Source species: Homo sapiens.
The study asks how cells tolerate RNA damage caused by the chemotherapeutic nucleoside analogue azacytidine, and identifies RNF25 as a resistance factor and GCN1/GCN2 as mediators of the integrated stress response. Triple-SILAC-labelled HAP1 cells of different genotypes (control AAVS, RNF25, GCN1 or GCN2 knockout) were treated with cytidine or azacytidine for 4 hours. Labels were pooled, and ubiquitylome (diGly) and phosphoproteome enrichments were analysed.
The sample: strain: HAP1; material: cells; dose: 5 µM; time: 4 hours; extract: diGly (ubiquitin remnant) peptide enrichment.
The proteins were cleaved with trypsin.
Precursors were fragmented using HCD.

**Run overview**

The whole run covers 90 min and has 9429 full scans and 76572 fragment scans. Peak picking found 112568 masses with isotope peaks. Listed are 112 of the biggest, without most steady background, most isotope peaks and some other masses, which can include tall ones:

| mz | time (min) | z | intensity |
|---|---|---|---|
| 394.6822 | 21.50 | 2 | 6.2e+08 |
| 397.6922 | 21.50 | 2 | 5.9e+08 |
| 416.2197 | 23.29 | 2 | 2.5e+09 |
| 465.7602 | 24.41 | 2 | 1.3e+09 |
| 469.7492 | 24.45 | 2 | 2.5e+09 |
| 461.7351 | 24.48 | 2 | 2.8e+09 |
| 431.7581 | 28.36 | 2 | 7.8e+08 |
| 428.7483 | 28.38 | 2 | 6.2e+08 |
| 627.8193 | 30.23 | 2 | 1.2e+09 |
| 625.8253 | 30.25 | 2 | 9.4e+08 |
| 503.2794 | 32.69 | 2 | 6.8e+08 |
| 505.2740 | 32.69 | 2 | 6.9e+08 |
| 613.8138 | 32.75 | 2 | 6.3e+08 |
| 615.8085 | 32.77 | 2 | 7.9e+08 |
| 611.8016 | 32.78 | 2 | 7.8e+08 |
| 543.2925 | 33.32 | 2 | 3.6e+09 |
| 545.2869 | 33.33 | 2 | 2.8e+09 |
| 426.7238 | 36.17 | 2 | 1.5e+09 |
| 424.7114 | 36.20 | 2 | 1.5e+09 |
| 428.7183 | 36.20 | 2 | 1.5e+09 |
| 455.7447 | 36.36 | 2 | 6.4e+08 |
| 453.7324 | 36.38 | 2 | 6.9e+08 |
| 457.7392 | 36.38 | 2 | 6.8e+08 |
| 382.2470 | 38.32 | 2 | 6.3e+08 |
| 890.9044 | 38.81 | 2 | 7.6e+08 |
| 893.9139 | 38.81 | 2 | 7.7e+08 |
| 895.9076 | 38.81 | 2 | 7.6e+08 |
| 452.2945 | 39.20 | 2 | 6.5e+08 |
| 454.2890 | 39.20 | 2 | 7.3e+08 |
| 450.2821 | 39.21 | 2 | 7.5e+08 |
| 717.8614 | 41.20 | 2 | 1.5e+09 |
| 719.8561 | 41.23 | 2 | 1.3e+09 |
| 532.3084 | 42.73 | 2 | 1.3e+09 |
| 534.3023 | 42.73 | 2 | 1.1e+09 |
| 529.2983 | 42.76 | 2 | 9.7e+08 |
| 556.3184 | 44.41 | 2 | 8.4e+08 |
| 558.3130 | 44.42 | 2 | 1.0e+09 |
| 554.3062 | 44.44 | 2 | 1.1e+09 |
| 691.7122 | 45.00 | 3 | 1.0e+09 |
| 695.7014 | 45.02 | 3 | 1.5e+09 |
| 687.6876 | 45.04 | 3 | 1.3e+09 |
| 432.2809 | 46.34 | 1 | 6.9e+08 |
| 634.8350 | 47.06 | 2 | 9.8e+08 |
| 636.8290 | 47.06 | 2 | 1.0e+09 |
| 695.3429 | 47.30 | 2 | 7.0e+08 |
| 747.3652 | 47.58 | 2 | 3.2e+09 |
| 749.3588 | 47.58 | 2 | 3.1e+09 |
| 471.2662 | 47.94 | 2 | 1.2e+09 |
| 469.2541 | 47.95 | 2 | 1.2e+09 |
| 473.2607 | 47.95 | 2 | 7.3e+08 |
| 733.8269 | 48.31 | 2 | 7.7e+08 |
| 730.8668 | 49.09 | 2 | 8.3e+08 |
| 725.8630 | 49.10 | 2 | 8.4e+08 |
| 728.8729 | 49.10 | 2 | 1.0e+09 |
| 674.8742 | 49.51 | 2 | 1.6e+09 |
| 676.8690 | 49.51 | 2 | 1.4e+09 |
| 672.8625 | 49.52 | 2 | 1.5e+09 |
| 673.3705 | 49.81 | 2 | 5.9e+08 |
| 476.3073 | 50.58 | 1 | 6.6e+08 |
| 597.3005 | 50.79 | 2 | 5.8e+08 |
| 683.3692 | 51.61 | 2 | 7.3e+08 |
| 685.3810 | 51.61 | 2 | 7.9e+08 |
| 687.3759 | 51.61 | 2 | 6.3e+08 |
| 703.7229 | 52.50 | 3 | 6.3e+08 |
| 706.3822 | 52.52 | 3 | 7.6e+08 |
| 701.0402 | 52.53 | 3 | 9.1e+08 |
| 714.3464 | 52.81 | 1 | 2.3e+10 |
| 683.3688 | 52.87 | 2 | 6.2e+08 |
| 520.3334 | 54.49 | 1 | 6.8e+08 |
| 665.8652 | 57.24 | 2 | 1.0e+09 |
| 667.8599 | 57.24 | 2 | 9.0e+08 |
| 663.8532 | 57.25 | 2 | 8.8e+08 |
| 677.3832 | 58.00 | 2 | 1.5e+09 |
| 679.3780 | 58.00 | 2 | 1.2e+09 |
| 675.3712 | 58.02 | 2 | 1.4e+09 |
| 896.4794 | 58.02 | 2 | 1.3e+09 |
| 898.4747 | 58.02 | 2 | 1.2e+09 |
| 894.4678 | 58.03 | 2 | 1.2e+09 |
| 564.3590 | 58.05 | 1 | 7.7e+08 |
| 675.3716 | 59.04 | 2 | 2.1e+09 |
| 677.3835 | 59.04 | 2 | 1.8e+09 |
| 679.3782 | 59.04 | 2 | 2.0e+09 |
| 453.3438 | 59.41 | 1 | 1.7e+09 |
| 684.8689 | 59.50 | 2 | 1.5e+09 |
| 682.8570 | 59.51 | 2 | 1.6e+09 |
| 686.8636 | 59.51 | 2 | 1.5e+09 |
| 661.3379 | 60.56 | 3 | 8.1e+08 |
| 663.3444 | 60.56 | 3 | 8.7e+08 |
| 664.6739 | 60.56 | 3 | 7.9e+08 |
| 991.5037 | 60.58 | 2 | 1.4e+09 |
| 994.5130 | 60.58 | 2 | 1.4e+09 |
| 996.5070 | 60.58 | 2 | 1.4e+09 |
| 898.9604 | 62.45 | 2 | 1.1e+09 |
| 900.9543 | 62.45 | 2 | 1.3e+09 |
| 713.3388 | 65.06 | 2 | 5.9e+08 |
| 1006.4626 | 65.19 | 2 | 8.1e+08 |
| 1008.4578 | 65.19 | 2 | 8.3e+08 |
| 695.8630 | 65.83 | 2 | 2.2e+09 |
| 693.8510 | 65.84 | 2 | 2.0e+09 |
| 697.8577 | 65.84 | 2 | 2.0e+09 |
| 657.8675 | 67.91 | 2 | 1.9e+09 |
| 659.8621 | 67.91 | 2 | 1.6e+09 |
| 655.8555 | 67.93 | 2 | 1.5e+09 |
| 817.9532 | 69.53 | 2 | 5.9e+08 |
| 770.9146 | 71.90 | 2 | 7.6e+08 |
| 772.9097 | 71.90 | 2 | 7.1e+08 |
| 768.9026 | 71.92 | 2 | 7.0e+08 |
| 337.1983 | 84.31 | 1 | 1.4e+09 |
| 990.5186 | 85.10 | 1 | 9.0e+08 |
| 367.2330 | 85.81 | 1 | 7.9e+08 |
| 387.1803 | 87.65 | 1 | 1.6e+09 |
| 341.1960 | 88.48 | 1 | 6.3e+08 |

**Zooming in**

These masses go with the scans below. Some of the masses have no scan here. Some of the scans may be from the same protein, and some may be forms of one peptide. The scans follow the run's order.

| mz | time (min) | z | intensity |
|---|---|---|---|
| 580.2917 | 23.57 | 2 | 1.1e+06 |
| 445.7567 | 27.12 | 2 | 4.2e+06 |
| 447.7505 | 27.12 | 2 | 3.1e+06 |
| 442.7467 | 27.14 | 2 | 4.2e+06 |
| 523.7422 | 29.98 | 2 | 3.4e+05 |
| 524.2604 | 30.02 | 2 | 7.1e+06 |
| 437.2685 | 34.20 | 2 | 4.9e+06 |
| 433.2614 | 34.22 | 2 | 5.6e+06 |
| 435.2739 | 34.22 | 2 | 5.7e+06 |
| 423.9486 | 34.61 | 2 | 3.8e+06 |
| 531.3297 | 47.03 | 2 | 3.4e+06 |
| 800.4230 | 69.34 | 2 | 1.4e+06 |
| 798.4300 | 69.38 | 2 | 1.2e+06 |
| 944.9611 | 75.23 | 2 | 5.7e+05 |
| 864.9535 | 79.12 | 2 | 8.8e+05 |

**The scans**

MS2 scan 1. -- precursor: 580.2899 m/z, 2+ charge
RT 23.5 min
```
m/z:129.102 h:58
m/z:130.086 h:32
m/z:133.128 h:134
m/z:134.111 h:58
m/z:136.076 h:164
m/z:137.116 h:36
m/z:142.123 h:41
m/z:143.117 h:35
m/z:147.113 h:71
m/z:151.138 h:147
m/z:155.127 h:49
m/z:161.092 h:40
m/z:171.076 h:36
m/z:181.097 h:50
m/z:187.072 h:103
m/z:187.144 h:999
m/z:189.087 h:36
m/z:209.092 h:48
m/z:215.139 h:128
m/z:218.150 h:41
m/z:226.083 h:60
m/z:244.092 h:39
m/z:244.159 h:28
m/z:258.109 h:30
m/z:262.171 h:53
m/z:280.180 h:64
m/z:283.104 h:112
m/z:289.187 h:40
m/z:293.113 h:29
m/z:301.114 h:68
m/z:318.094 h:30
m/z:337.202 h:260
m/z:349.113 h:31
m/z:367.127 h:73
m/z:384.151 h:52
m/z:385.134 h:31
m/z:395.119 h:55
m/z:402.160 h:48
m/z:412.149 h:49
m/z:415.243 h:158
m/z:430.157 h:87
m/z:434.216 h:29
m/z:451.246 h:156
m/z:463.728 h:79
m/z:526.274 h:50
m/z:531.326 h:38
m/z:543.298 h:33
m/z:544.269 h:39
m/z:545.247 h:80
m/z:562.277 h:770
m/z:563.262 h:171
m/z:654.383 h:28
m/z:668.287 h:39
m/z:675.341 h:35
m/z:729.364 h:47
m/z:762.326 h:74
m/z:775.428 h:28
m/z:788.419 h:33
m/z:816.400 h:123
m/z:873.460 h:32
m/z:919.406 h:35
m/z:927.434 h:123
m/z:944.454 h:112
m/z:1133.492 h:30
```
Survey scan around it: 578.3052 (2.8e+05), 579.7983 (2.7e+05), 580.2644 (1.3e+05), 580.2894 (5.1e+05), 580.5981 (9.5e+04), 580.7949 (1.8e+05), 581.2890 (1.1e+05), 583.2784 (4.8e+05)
Peak annotations: 136.076 [imm. Y], 147.113 [y_1], 129.102 [y_1-H2O], 181.097 [a_2], 209.092 [b_2], 218.150 [y_2], 289.187 [y_3], 531.326 [y_4], 788.419 [y_6], 130.086 [y_1-NH3]
Rank 1: [-17.0265]-QPYEQK[+114.0429]AAK
Probability correct: 90%

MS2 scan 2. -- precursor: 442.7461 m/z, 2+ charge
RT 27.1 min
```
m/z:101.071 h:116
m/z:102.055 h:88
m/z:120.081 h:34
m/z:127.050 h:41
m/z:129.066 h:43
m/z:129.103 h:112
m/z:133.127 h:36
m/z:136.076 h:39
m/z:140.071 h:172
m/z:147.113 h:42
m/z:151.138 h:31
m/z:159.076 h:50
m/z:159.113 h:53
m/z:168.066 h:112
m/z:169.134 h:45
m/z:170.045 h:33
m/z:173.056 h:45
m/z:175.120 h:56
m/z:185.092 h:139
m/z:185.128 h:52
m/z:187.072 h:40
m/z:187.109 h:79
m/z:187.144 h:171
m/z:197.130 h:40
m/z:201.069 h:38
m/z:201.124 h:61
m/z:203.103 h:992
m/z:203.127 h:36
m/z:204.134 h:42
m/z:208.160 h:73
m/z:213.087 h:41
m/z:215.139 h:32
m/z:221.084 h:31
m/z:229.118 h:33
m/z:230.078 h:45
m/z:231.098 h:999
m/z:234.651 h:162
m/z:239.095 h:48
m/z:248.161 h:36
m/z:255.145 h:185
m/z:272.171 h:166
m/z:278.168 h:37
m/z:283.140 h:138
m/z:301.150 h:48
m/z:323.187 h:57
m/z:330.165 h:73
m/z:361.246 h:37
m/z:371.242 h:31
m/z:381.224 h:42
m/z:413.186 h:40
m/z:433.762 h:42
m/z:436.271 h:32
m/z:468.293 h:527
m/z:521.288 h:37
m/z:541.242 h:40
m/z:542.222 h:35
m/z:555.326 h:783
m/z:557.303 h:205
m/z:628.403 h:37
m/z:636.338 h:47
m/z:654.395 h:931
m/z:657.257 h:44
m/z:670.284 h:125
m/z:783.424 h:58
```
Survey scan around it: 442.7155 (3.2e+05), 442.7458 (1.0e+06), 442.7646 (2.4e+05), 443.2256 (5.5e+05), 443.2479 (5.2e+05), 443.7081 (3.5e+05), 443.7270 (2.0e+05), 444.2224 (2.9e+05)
Peak annotations: 231.098 [b_2], 203.103 [a_2], 654.395 [y_6], 555.326 [y_5], 468.293 [y_4], 255.145 [y_2-NH3], 272.171 [y_2], 234.651 [y_4 2+], 185.092 [int SP], 102.055 [imm. E], 187.109 [int VS], 330.165 [b_3], 201.124 [int EV-CO], 175.120 [y_1], 159.113 [int VS-CO], 169.134 [int PV-CO], 213.087 [b_2-H2O], 197.130 [int PV], 278.168 [y_5 2+], 229.118 [int EV], 371.242 [y_3]
Rank 1: TEVSPVPR
Probability correct: 99%

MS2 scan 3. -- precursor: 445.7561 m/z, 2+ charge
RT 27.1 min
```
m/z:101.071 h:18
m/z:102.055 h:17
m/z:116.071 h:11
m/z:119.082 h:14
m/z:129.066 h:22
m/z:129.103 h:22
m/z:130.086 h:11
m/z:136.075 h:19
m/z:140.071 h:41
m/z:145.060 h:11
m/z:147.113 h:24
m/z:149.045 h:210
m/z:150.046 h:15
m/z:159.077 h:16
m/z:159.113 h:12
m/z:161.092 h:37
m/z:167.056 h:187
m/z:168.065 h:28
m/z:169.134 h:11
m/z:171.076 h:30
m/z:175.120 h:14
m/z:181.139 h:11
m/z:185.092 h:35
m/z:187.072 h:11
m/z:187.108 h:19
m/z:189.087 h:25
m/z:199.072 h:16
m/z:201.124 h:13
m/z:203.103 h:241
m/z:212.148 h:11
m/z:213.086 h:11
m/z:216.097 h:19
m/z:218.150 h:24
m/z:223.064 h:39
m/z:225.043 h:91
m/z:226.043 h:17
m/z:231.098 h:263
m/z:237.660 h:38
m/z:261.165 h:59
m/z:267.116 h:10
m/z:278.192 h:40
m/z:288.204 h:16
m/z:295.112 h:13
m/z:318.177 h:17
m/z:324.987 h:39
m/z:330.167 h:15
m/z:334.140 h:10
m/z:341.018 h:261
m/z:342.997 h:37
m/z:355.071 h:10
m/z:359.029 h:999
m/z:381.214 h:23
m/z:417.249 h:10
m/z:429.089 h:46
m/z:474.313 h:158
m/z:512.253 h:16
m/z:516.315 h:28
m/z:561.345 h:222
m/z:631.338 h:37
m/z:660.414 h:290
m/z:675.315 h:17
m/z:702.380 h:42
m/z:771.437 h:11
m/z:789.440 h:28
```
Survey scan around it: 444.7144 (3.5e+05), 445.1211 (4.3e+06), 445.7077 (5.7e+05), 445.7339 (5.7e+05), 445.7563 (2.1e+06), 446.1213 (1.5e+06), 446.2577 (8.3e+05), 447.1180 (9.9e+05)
Against scan 2, the neutral mass is about 6.02 Da heavier. The peaks in common include scan 2's b_2 and b_3. Shifted by that mass, divided by the ion's charge: scan 2's y_1 to 181.139, y_2 to 278.192, y_4 to 474.313, y_4 2+ to 237.660, y_5 to 561.345.
Peak annotations: 660.414 [y_6], 231.098 [b_2], 203.103 [a_2], 561.345 [y_5], 474.313 [y_4], 261.165 [y_2-NH3], 278.192 [y_2], 237.660 [y_4 2+], 381.214 [int SPVP], 102.055 [imm. E], 330.167 [b_3], 213.086 [b_2-H2O], 181.139 [y_1]
Rank 1: TEVSPVPR[+6.0201]
Probability correct: 99%

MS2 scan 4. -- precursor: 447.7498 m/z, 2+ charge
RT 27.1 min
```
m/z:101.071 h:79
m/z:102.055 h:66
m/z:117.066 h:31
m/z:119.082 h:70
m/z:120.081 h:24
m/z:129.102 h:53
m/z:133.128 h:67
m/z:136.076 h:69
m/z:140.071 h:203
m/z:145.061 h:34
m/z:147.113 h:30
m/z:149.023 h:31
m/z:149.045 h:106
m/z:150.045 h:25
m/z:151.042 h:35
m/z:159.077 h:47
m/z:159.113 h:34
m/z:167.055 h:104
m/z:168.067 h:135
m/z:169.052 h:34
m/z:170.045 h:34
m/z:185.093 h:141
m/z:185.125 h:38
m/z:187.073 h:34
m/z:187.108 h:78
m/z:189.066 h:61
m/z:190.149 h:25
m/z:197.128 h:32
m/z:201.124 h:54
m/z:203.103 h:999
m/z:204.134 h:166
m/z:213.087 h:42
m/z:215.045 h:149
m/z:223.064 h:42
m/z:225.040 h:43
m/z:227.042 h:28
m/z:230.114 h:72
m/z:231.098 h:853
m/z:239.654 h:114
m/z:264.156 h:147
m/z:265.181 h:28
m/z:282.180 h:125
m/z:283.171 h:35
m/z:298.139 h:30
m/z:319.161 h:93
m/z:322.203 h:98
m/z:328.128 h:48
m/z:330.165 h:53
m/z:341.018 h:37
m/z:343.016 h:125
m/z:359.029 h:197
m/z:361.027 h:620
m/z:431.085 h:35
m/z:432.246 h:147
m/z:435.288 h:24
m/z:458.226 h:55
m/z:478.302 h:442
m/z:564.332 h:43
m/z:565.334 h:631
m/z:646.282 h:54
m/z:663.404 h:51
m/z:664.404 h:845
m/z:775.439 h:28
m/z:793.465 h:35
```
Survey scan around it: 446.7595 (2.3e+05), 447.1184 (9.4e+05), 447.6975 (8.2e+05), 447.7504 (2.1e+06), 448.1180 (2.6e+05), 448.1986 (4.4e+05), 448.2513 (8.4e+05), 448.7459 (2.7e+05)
Against scan 2, this peptide measures about 10.01 Da heavier. Recurring here: that scan's b_2 and b_3. Moved by the same mass, divided by the ion's charge: scan 2's y_1 to 185.125, y_2 to 282.180, y_4 to 478.302, y_4 2+ to 239.654, y_5 to 565.334.
Peak annotations: 203.103 [a_2], 231.098 [b_2], 664.404 [y_6], 565.334 [y_5], 478.302 [y_4], 185.093 [int SP], 282.180 [y_2], 239.654 [y_4 2+], 187.108 [int VS], 102.055 [imm. E], 330.165 [b_3], 213.087 [b_2-H2O], 185.125 [y_1], 283.171 [y_5 2+], 159.113 [int VS-CO], 197.128 [int PV], 775.439 [y_7-H2O]
Rank 1: TEVSPVPR[+10.0083]
Probability correct: 98%

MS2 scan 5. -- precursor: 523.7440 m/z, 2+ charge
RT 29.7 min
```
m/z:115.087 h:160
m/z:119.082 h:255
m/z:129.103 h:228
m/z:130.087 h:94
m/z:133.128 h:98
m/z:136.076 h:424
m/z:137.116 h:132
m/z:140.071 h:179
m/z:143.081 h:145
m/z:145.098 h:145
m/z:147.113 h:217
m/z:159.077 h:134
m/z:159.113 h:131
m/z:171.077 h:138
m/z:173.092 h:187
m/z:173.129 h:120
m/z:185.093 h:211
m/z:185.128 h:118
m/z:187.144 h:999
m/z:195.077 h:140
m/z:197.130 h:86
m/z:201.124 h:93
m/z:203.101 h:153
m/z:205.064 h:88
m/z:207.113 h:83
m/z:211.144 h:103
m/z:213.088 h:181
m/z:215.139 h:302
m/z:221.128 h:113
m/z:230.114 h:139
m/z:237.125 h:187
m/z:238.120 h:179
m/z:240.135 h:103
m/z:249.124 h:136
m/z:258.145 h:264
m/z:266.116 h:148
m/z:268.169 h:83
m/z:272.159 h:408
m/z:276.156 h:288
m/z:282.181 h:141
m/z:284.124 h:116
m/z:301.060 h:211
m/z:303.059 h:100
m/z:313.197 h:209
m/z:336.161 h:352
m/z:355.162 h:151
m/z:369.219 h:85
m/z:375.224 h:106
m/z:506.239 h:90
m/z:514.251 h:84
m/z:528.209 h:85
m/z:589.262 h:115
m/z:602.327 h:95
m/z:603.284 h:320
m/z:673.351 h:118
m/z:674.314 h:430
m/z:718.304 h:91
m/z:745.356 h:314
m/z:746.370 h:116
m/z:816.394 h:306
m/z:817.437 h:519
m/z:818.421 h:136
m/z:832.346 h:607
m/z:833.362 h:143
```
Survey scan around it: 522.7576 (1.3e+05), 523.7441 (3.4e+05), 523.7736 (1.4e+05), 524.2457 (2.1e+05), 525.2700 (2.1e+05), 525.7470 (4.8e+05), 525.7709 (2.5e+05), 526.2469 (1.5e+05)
Peak annotations: 674.314 [y_5], 603.284 [y_4], 745.356 [y_6], 816.394 [y_7], 276.156 [y_2], 258.145 [y_2-H2O], 129.103 [y_1-H2O], 147.113 [y_1], 213.088 [b_2-H2O], 203.101 [a_2], 355.162 [b_4-H2O], 284.124 [b_3-H2O], 375.224 [y_3], 130.087 [y_1-NH3]
Rank 1: ETAAAC[+125.0477]VEK
Probability correct: 90%

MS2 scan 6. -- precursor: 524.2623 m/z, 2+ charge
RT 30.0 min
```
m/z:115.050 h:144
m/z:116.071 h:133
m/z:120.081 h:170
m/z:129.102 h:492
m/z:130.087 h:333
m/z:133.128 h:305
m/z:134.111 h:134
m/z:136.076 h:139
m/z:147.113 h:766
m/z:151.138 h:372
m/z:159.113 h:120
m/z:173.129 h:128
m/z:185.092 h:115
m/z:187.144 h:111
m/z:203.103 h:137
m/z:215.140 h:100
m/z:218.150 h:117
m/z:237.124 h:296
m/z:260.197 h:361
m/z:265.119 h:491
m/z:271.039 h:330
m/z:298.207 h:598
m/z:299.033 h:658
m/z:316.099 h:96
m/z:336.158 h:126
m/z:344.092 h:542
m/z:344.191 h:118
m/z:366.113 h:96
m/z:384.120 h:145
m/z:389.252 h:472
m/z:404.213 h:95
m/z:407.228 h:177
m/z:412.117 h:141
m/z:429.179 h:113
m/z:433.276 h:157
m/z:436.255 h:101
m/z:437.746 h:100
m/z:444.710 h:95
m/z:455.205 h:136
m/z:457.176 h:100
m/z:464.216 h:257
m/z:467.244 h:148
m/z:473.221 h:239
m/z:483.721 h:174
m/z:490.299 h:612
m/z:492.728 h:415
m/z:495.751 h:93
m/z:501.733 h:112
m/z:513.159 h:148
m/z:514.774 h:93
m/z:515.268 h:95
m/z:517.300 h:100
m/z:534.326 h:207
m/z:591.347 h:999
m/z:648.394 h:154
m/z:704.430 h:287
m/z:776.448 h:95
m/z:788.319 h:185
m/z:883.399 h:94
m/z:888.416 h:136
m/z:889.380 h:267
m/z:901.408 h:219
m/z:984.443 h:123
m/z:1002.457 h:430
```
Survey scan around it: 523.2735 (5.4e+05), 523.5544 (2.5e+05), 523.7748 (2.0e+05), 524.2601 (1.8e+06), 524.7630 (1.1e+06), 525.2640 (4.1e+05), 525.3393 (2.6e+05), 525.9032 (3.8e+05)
Peak annotations: 591.347 [y_4], 147.113 [y_1], 490.299 [y_3], 344.092 [b_2], 129.102 [y_1-H2O], 389.252 [y_2], 130.087 [y_1-NH3], 704.430 [y_5], 901.408 [b_6], 429.179 [a_3], 457.176 [b_3], 316.099 [a_2], 883.399 [b_6-H2O]
Rank 1: C[+125.0477]DLTTK[+114.0429]K
Probability correct: 90%

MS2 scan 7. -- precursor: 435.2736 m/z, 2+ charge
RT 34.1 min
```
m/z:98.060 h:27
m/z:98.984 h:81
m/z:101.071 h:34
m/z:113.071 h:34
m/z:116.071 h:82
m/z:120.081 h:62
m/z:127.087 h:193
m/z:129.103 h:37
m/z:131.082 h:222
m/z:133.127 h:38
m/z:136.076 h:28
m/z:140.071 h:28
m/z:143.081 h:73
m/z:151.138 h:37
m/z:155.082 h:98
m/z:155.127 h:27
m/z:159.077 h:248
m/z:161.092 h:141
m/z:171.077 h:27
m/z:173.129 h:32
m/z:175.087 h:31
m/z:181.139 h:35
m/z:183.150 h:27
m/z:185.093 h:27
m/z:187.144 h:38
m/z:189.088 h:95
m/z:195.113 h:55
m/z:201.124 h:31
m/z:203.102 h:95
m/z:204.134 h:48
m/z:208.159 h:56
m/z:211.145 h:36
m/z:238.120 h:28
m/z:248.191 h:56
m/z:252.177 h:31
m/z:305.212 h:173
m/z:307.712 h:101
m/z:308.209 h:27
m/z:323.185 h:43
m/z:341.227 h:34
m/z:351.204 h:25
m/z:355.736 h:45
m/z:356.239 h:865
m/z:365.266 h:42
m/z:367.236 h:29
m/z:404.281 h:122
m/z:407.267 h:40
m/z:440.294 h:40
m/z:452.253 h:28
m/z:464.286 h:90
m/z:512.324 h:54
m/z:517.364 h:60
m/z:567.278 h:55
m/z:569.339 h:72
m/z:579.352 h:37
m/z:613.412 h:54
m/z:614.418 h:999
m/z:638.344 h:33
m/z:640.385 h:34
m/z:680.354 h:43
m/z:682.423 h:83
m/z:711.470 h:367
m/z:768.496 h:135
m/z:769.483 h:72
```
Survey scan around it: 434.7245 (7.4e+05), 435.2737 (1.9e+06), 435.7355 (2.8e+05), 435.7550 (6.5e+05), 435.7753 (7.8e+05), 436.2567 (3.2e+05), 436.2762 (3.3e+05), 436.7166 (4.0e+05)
Peak annotations: 614.418 [y_6], 356.239 [y_7 2+], 711.470 [y_7], 159.077 [b_2], 131.082 [a_2], 127.087 [int GP-CO], 305.212 [y_3], 768.496 [y_8], 404.281 [y_4], 307.712 [y_6 2+], 155.082 [int GP], 464.286 [int PPLVG], 517.364 [y_5], 248.191 [y_2], 195.113 [int PP], 407.267 [int PPLV], 133.127 [y_1-H2O], 151.138 [y_1], 211.145 [int PL], 367.236 [int PLVG], 238.120 [b_3-H2O], 183.150 [int PL-CO]
Rank 1: TGPPLVGPK[+4.0251]
Probability correct: 99%

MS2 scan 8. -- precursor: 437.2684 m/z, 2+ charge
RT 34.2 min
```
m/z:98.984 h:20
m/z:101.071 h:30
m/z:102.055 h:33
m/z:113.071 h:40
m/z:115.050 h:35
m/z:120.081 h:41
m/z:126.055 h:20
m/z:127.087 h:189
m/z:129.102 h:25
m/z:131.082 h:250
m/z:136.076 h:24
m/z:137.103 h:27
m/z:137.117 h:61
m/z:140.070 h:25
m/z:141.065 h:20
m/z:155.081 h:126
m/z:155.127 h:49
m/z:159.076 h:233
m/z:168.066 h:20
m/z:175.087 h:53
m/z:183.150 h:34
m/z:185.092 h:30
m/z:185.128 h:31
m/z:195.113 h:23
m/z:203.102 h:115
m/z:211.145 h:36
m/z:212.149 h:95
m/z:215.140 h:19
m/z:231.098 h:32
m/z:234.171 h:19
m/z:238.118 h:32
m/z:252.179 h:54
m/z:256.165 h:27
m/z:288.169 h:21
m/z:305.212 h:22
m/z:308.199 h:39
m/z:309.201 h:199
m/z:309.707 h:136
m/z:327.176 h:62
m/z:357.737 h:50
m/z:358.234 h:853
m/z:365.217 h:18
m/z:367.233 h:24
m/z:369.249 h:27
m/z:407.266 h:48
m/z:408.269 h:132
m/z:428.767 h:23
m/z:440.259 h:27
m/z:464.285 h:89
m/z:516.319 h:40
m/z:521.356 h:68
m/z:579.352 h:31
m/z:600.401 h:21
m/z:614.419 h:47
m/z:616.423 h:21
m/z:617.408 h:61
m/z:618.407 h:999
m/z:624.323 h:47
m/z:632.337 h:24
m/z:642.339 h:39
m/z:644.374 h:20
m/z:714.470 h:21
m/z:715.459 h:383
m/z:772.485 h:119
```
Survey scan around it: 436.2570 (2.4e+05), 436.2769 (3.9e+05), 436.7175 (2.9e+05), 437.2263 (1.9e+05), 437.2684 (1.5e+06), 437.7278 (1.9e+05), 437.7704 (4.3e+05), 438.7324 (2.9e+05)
Against scan 7, the neutral mass is about 3.99 Da heavier. The peaks in common include that scan's b_2. Shifted by that mass: scan 7's y_1 to 155.127, y_2 to 252.179, y_3 to 309.201, y_4 to 408.269, y_5 to 521.356.
Peak annotations: 618.407 [y_6], 358.234 [y_7 2+], 715.459 [y_7], 131.082 [a_2], 159.076 [b_2], 309.201 [y_3], 127.087 [int GP-CO], 309.707 [y_6 2+], 408.269 [y_4], 155.081 [int GP], 772.485 [y_8], 464.285 [int PPLVG], 521.356 [y_5], 137.117 [y_1-H2O], 252.179 [y_2], 155.127 [y_1], 407.266 [int PPLV], 308.199 [int PPL], 211.145 [int PL], 183.150 [int PL-CO], 238.118 [b_3-H2O], 367.233 [int PLVG], 195.113 [int PP], 141.065 [b_2-H2O], 234.171 [y_2-H2O], 365.217 [int GPPL]
Rank 1: TGPPLVGPK[+8.0142]
Probability correct: 99%

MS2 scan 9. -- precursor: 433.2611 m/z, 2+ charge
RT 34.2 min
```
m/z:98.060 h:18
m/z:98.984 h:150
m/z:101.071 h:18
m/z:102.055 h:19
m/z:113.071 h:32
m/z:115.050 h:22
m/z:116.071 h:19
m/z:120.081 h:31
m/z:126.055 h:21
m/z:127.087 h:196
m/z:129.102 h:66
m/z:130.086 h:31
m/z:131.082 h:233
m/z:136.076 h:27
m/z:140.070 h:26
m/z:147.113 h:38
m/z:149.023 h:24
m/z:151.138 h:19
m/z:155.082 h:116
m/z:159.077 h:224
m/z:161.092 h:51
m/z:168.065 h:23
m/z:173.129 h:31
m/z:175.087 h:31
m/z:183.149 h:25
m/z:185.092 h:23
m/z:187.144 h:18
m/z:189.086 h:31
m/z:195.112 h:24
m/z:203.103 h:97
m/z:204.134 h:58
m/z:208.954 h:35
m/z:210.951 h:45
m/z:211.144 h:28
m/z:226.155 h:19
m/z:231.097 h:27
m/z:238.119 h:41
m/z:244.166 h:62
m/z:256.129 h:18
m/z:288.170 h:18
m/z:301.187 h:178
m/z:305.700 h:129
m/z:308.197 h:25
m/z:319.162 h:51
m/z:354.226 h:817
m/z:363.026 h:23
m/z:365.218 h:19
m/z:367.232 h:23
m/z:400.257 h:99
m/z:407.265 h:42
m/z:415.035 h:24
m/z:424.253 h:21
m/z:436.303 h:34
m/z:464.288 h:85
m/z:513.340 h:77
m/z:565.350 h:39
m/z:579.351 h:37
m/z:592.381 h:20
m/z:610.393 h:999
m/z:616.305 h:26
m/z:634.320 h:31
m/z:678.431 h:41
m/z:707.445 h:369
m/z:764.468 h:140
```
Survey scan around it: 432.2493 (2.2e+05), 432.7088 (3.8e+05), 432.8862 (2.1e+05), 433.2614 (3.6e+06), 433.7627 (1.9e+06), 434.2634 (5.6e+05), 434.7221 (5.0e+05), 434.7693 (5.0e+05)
Against scan 7, the neutral mass is about 4.02 Da lighter. Shared peaks include that scan's b_2. Moved by the same mass: that scan's y_1 to 147.113, y_2 to 244.166, y_3 to 301.187, y_4 to 400.257, y_5 to 513.340.
Peak annotations: 610.393 [y_6], 354.226 [y_7 2+], 707.445 [y_7], 131.082 [a_2], 159.077 [b_2], 127.087 [int GP-CO], 301.187 [y_3], 764.468 [y_8], 305.700 [y_6 2+], 155.082 [int GP], 400.257 [y_4], 464.288 [int PPLVG], 513.340 [y_5], 129.102 [y_1-H2O], 244.166 [y_2], 407.265 [int PPLV], 238.119 [b_3-H2O], 147.113 [y_1], 130.086 [y_1-NH3], 211.144 [int PL], 308.197 [int PPL], 183.149 [int PL-CO], 195.112 [int PP], 367.232 [int PLVG], 424.253 [precursor-H2O 2+], 226.155 [y_2-H2O], 365.218 [int GPPL], 256.129 [b_3]
Rank 1: TGPPLVGPK
Probability correct: 99%

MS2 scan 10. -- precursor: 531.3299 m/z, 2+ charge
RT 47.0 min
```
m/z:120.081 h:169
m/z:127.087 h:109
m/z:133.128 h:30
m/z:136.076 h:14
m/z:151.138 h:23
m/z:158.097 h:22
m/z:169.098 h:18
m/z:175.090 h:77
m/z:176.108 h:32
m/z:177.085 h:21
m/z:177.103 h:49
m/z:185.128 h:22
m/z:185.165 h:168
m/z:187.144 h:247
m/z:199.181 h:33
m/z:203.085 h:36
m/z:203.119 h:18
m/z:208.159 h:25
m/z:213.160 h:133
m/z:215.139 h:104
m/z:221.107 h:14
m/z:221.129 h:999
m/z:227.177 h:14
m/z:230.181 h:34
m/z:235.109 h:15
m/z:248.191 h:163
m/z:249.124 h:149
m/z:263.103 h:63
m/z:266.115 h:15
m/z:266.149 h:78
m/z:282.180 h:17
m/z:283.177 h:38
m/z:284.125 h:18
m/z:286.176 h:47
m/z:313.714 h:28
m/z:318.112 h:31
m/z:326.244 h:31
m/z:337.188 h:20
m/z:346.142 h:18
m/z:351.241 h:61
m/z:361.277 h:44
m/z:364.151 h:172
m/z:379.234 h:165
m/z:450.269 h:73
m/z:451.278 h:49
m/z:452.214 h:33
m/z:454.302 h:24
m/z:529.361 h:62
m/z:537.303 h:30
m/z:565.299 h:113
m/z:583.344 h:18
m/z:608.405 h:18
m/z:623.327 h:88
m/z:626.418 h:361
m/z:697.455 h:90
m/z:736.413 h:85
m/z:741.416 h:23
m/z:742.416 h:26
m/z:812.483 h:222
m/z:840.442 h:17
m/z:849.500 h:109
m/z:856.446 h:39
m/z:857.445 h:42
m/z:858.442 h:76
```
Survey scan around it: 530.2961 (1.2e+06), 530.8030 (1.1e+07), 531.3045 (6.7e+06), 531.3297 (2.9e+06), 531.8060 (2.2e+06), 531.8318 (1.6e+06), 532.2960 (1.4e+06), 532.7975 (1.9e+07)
Peak annotations: 185.165 [a_2], 213.160 [b_2], 849.500 [y_9], 623.327 [y_7], 736.413 [y_8], 451.278 [y_5], 326.244 [b_3], 133.128 [y_1-H2O], 208.159 [y_2], 151.138 [y_1]
Rank 1: VIILGDSGVGK[+4.0251]
Probability correct: 80%

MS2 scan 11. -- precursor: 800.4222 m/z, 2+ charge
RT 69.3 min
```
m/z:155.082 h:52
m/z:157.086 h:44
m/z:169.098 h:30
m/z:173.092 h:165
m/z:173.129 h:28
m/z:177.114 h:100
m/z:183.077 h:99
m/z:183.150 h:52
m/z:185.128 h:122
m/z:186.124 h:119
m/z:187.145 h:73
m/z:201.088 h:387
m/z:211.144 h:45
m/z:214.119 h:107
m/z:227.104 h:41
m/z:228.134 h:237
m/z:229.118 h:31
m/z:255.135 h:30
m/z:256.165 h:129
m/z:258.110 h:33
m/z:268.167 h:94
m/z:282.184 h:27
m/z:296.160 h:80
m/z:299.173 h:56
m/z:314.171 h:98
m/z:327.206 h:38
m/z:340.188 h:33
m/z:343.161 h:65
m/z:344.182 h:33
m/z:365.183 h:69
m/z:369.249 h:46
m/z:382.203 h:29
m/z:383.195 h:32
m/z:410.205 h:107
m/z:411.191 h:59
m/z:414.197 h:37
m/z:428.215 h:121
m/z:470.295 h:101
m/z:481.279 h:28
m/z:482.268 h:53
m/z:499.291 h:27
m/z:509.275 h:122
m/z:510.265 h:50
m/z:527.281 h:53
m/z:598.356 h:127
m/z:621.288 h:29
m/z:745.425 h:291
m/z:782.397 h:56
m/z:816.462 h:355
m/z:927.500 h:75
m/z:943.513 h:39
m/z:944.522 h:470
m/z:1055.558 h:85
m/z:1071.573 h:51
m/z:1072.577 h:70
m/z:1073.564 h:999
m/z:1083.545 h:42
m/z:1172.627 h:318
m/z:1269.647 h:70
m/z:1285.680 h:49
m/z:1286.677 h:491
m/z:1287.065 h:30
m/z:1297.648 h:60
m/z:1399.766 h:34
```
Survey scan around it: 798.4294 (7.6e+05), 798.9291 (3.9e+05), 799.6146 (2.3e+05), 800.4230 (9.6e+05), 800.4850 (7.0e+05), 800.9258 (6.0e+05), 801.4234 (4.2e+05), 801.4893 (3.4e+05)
Peak annotations: 1073.564 [y_9], 1286.677 [y_11], 944.522 [y_8], 201.088 [b_2], 816.462 [y_7], 1172.627 [y_10], 745.425 [y_6], 228.134 [int IN], 173.092 [a_2], 256.165 [y_2], 598.356 [y_5], 185.128 [y_1], 509.275 [b_5-H2O], 428.215 [b_4], 186.124 [int NV-CO], 214.119 [int NV], 410.205 [b_4-H2O], 470.295 [y_4], 183.077 [b_2-H2O], 314.171 [b_3], 1055.558 [y_9-H2O], 296.160 [b_3-H2O], 927.500 [y_8-NH3], 1269.647 [y_11-NH3], 343.161 [int NVE], 411.191 [b_4-NH3], 299.173 [int AIN], 527.281 [b_5], 369.249 [y_3], 327.206 [int INV], 1399.766 [y_12], 258.110 [int EQ], 229.118 [int VE], 499.291 [a_5]
Rank 1: EAINVEQAFQTIAR[+10.0083]
Probability correct: 99%

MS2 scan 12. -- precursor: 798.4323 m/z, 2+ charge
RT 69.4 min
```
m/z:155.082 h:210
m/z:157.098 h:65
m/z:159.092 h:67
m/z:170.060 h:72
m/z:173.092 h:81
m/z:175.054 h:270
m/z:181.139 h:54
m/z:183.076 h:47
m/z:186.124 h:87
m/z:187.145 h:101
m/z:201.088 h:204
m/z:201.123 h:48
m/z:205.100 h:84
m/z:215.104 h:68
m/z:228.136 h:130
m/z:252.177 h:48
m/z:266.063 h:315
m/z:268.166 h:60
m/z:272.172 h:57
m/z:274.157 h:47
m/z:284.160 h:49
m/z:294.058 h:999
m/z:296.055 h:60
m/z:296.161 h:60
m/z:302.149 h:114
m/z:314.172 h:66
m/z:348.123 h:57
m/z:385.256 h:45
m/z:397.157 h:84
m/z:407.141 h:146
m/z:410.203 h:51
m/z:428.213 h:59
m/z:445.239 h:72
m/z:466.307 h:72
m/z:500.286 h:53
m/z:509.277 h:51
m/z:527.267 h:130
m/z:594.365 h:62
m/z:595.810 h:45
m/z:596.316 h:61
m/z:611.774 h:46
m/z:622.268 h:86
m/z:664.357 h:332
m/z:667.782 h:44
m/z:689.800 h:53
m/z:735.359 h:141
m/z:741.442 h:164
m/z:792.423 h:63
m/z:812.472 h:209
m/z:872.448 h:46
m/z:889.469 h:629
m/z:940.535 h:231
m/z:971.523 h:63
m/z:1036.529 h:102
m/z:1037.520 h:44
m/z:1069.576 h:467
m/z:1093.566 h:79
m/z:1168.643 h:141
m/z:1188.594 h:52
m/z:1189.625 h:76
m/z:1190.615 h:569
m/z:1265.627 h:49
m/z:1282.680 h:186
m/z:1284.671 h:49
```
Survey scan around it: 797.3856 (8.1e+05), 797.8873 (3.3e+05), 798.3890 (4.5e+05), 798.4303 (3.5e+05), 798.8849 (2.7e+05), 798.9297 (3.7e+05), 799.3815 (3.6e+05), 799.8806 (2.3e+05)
Against scan 11, the neutral mass is about 3.98 Da lighter. Shared peaks include that scan's b_2, b_3 and b_4. Shifted by that mass: that scan's y_4 to 466.307, y_5 to 594.365, y_6 to 741.442, y_7 to 812.472, y_8 to 940.535.
Peak annotations: 1069.576 [y_9], 940.535 [y_8], 812.472 [y_7], 201.088 [b_2], 1282.680 [y_11], 741.442 [y_6], 1168.643 [y_10], 173.092 [a_2], 466.307 [y_4], 314.172 [b_3], 594.365 [y_5], 296.161 [b_3-H2O], 428.213 [b_4], 181.139 [y_1], 410.203 [b_4-H2O], 509.277 [b_5-H2O], 252.177 [y_2], 183.076 [b_2-H2O]
Rank 1: EAINVEQAFQTIAR[+6.0201]
Probability correct: 99%

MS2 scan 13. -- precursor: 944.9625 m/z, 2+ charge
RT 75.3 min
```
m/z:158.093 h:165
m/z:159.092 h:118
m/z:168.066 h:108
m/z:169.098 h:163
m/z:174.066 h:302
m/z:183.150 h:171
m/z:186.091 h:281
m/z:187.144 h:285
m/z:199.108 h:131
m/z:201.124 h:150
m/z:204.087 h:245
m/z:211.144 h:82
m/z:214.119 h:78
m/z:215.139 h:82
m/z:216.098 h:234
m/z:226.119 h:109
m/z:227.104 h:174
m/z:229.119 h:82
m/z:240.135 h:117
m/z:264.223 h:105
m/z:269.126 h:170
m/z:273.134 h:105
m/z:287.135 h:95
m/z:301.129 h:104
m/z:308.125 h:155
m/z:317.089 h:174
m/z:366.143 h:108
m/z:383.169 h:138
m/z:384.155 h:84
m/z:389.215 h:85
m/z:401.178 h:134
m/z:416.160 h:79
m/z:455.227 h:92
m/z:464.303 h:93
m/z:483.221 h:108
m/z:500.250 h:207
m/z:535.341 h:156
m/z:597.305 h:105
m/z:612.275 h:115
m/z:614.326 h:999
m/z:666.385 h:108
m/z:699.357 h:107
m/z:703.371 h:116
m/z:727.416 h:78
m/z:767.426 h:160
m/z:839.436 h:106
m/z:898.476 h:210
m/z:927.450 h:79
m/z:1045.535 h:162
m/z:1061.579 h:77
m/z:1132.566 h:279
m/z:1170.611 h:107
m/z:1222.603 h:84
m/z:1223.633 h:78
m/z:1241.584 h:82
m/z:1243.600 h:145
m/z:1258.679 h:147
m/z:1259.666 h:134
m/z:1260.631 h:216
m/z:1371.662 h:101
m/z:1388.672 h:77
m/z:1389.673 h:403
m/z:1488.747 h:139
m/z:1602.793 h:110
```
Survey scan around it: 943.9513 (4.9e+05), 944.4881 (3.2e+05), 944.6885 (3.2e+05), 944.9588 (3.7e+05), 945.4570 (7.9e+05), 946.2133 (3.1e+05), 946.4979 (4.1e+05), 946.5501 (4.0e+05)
Peak annotations: 1389.673 [y_12], 186.091 [b_2], 1132.566 [y_10], 1260.631 [y_11], 898.476 [y_8], 500.250 [b_5], 269.126 [b_3-H2O], 158.093 [a_2], 1045.535 [y_9], 767.426 [y_7], 535.341 [y_5], 1243.600 [y_11-NH3], 1488.747 [y_13], 383.169 [b_4-H2O], 401.178 [b_4], 1602.793 [y_14], 666.385 [y_6], 483.221 [b_5-NH3], 264.223 [y_2], 1371.662 [y_12-H2O], 287.135 [b_3], 464.303 [y_4], 384.155 [b_4-NH3]
Rank 1: NATNVEQSFMTMAAEIK[+4.0251]
Probability correct: 99%

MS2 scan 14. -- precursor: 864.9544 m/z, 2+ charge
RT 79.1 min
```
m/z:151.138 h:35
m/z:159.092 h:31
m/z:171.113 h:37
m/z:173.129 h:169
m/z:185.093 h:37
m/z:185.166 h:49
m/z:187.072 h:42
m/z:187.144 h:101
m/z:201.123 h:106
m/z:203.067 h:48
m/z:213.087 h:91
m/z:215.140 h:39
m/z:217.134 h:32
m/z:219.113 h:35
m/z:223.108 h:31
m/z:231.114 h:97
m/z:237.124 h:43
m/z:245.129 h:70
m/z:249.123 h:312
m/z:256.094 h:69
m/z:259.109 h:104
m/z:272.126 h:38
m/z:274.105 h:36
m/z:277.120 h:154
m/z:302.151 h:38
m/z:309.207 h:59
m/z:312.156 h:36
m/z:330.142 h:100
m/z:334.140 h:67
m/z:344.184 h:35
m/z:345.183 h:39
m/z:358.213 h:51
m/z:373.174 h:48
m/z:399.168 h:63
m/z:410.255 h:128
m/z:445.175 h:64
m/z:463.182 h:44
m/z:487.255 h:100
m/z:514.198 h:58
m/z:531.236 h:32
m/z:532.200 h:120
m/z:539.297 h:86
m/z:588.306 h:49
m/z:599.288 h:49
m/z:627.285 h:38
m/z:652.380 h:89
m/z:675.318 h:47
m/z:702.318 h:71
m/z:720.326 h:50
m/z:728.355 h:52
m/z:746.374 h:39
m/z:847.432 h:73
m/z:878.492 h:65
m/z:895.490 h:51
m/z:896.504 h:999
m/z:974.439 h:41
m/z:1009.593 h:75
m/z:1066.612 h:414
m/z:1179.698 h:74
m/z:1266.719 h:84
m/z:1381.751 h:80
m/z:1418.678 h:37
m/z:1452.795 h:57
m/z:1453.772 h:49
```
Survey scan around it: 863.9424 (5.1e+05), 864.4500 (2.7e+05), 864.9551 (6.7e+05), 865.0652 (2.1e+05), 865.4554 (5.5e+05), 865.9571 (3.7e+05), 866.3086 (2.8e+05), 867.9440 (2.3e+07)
Peak annotations: 896.504 [y_8], 1066.612 [y_10], 249.123 [a_2], 173.129 [int SL-CO], 277.120 [b_2], 410.255 [y_4], 532.200 [b_5-H2O], 201.123 [int SL], 259.109 [b_2-H2O], 487.255 [int PFLE], 330.142 [b_3-H2O], 652.380 [y_6], 539.297 [y_5], 1266.719 [y_12], 1381.751 [y_13], 1009.593 [y_9], 1179.698 [y_11], 702.318 [b_7-H2O], 245.129 [int PF], 256.094 [int ADS-H2O], 334.140 [int FAD], 878.492 [y_8-H2O], 445.175 [b_4-H2O], 309.207 [y_3], 1452.795 [y_14], 358.213 [int IPF], 720.326 [b_7], 588.306 [int PFLET], 373.174 [int DSLG], 203.067 [int DS], 463.182 [b_4], 187.072 [int AD], 171.113 [int LG], 274.105 [int ADS], 151.138 [y_1], 219.113 [int FA], 344.184 [int LET], 217.134 [int PF-CO]
Rank 1: EFADSLGIPFLETSAK[+4.0251]
Probability correct: 99%

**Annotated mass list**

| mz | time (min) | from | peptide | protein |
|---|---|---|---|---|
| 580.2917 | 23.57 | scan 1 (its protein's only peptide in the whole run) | [-17.0265]-QPYEQK[+114.0429]AAK | HMGB2 (rests on one peptide) |
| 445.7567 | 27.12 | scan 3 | TEVSPVPR[+6.0201] | RRP8 |
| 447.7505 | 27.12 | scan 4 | TEVSPVPR[+10.0083] | RRP8 |
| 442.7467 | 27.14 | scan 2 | TEVSPVPR | RRP8 |
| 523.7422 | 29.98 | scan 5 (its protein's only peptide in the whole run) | ETAAAC[+125.0477]VEK | TSN (rests on one peptide) |
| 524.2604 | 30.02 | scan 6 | C[+125.0477]DLTTK[+114.0429]K | RAB1A |
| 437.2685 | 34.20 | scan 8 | TGPPLVGPK[+8.0142] | RRP8 |
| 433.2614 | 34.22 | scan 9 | TGPPLVGPK | RRP8 |
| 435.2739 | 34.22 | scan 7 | TGPPLVGPK[+4.0251] | RRP8 |
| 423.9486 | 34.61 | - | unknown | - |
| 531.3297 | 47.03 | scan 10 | VIILGDSGVGK[+4.0251] (uncertain) | RAB7A, if the peptide is right |
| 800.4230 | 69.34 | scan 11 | EAINVEQAFQTIAR[+10.0083] | RAB7A |
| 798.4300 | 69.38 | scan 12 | EAINVEQAFQTIAR[+6.0201] | RAB7A |
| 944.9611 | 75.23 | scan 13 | NATNVEQSFMTMAAEIK[+4.0251] | RAB1A |
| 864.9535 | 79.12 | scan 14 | EFADSLGIPFLETSAK[+4.0251] | RAB1A (or a close relative) |

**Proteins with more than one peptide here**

- Scans 2, 3, 4, 7, 8 and 9: 2 peptides of Ribosomal RNA-processing protein 8 (RRP8, O43159). These scans cover residues 220-227 and 432-440 of its 456 residues.
- Scans 6, 13 and 14: 3 peptides of Ras-related protein Rab-1A (RAB1A, P62820). These scans cover residues 126-132 and 141-173 of its 205 residues. 1 of the peptides could also come from a close relative.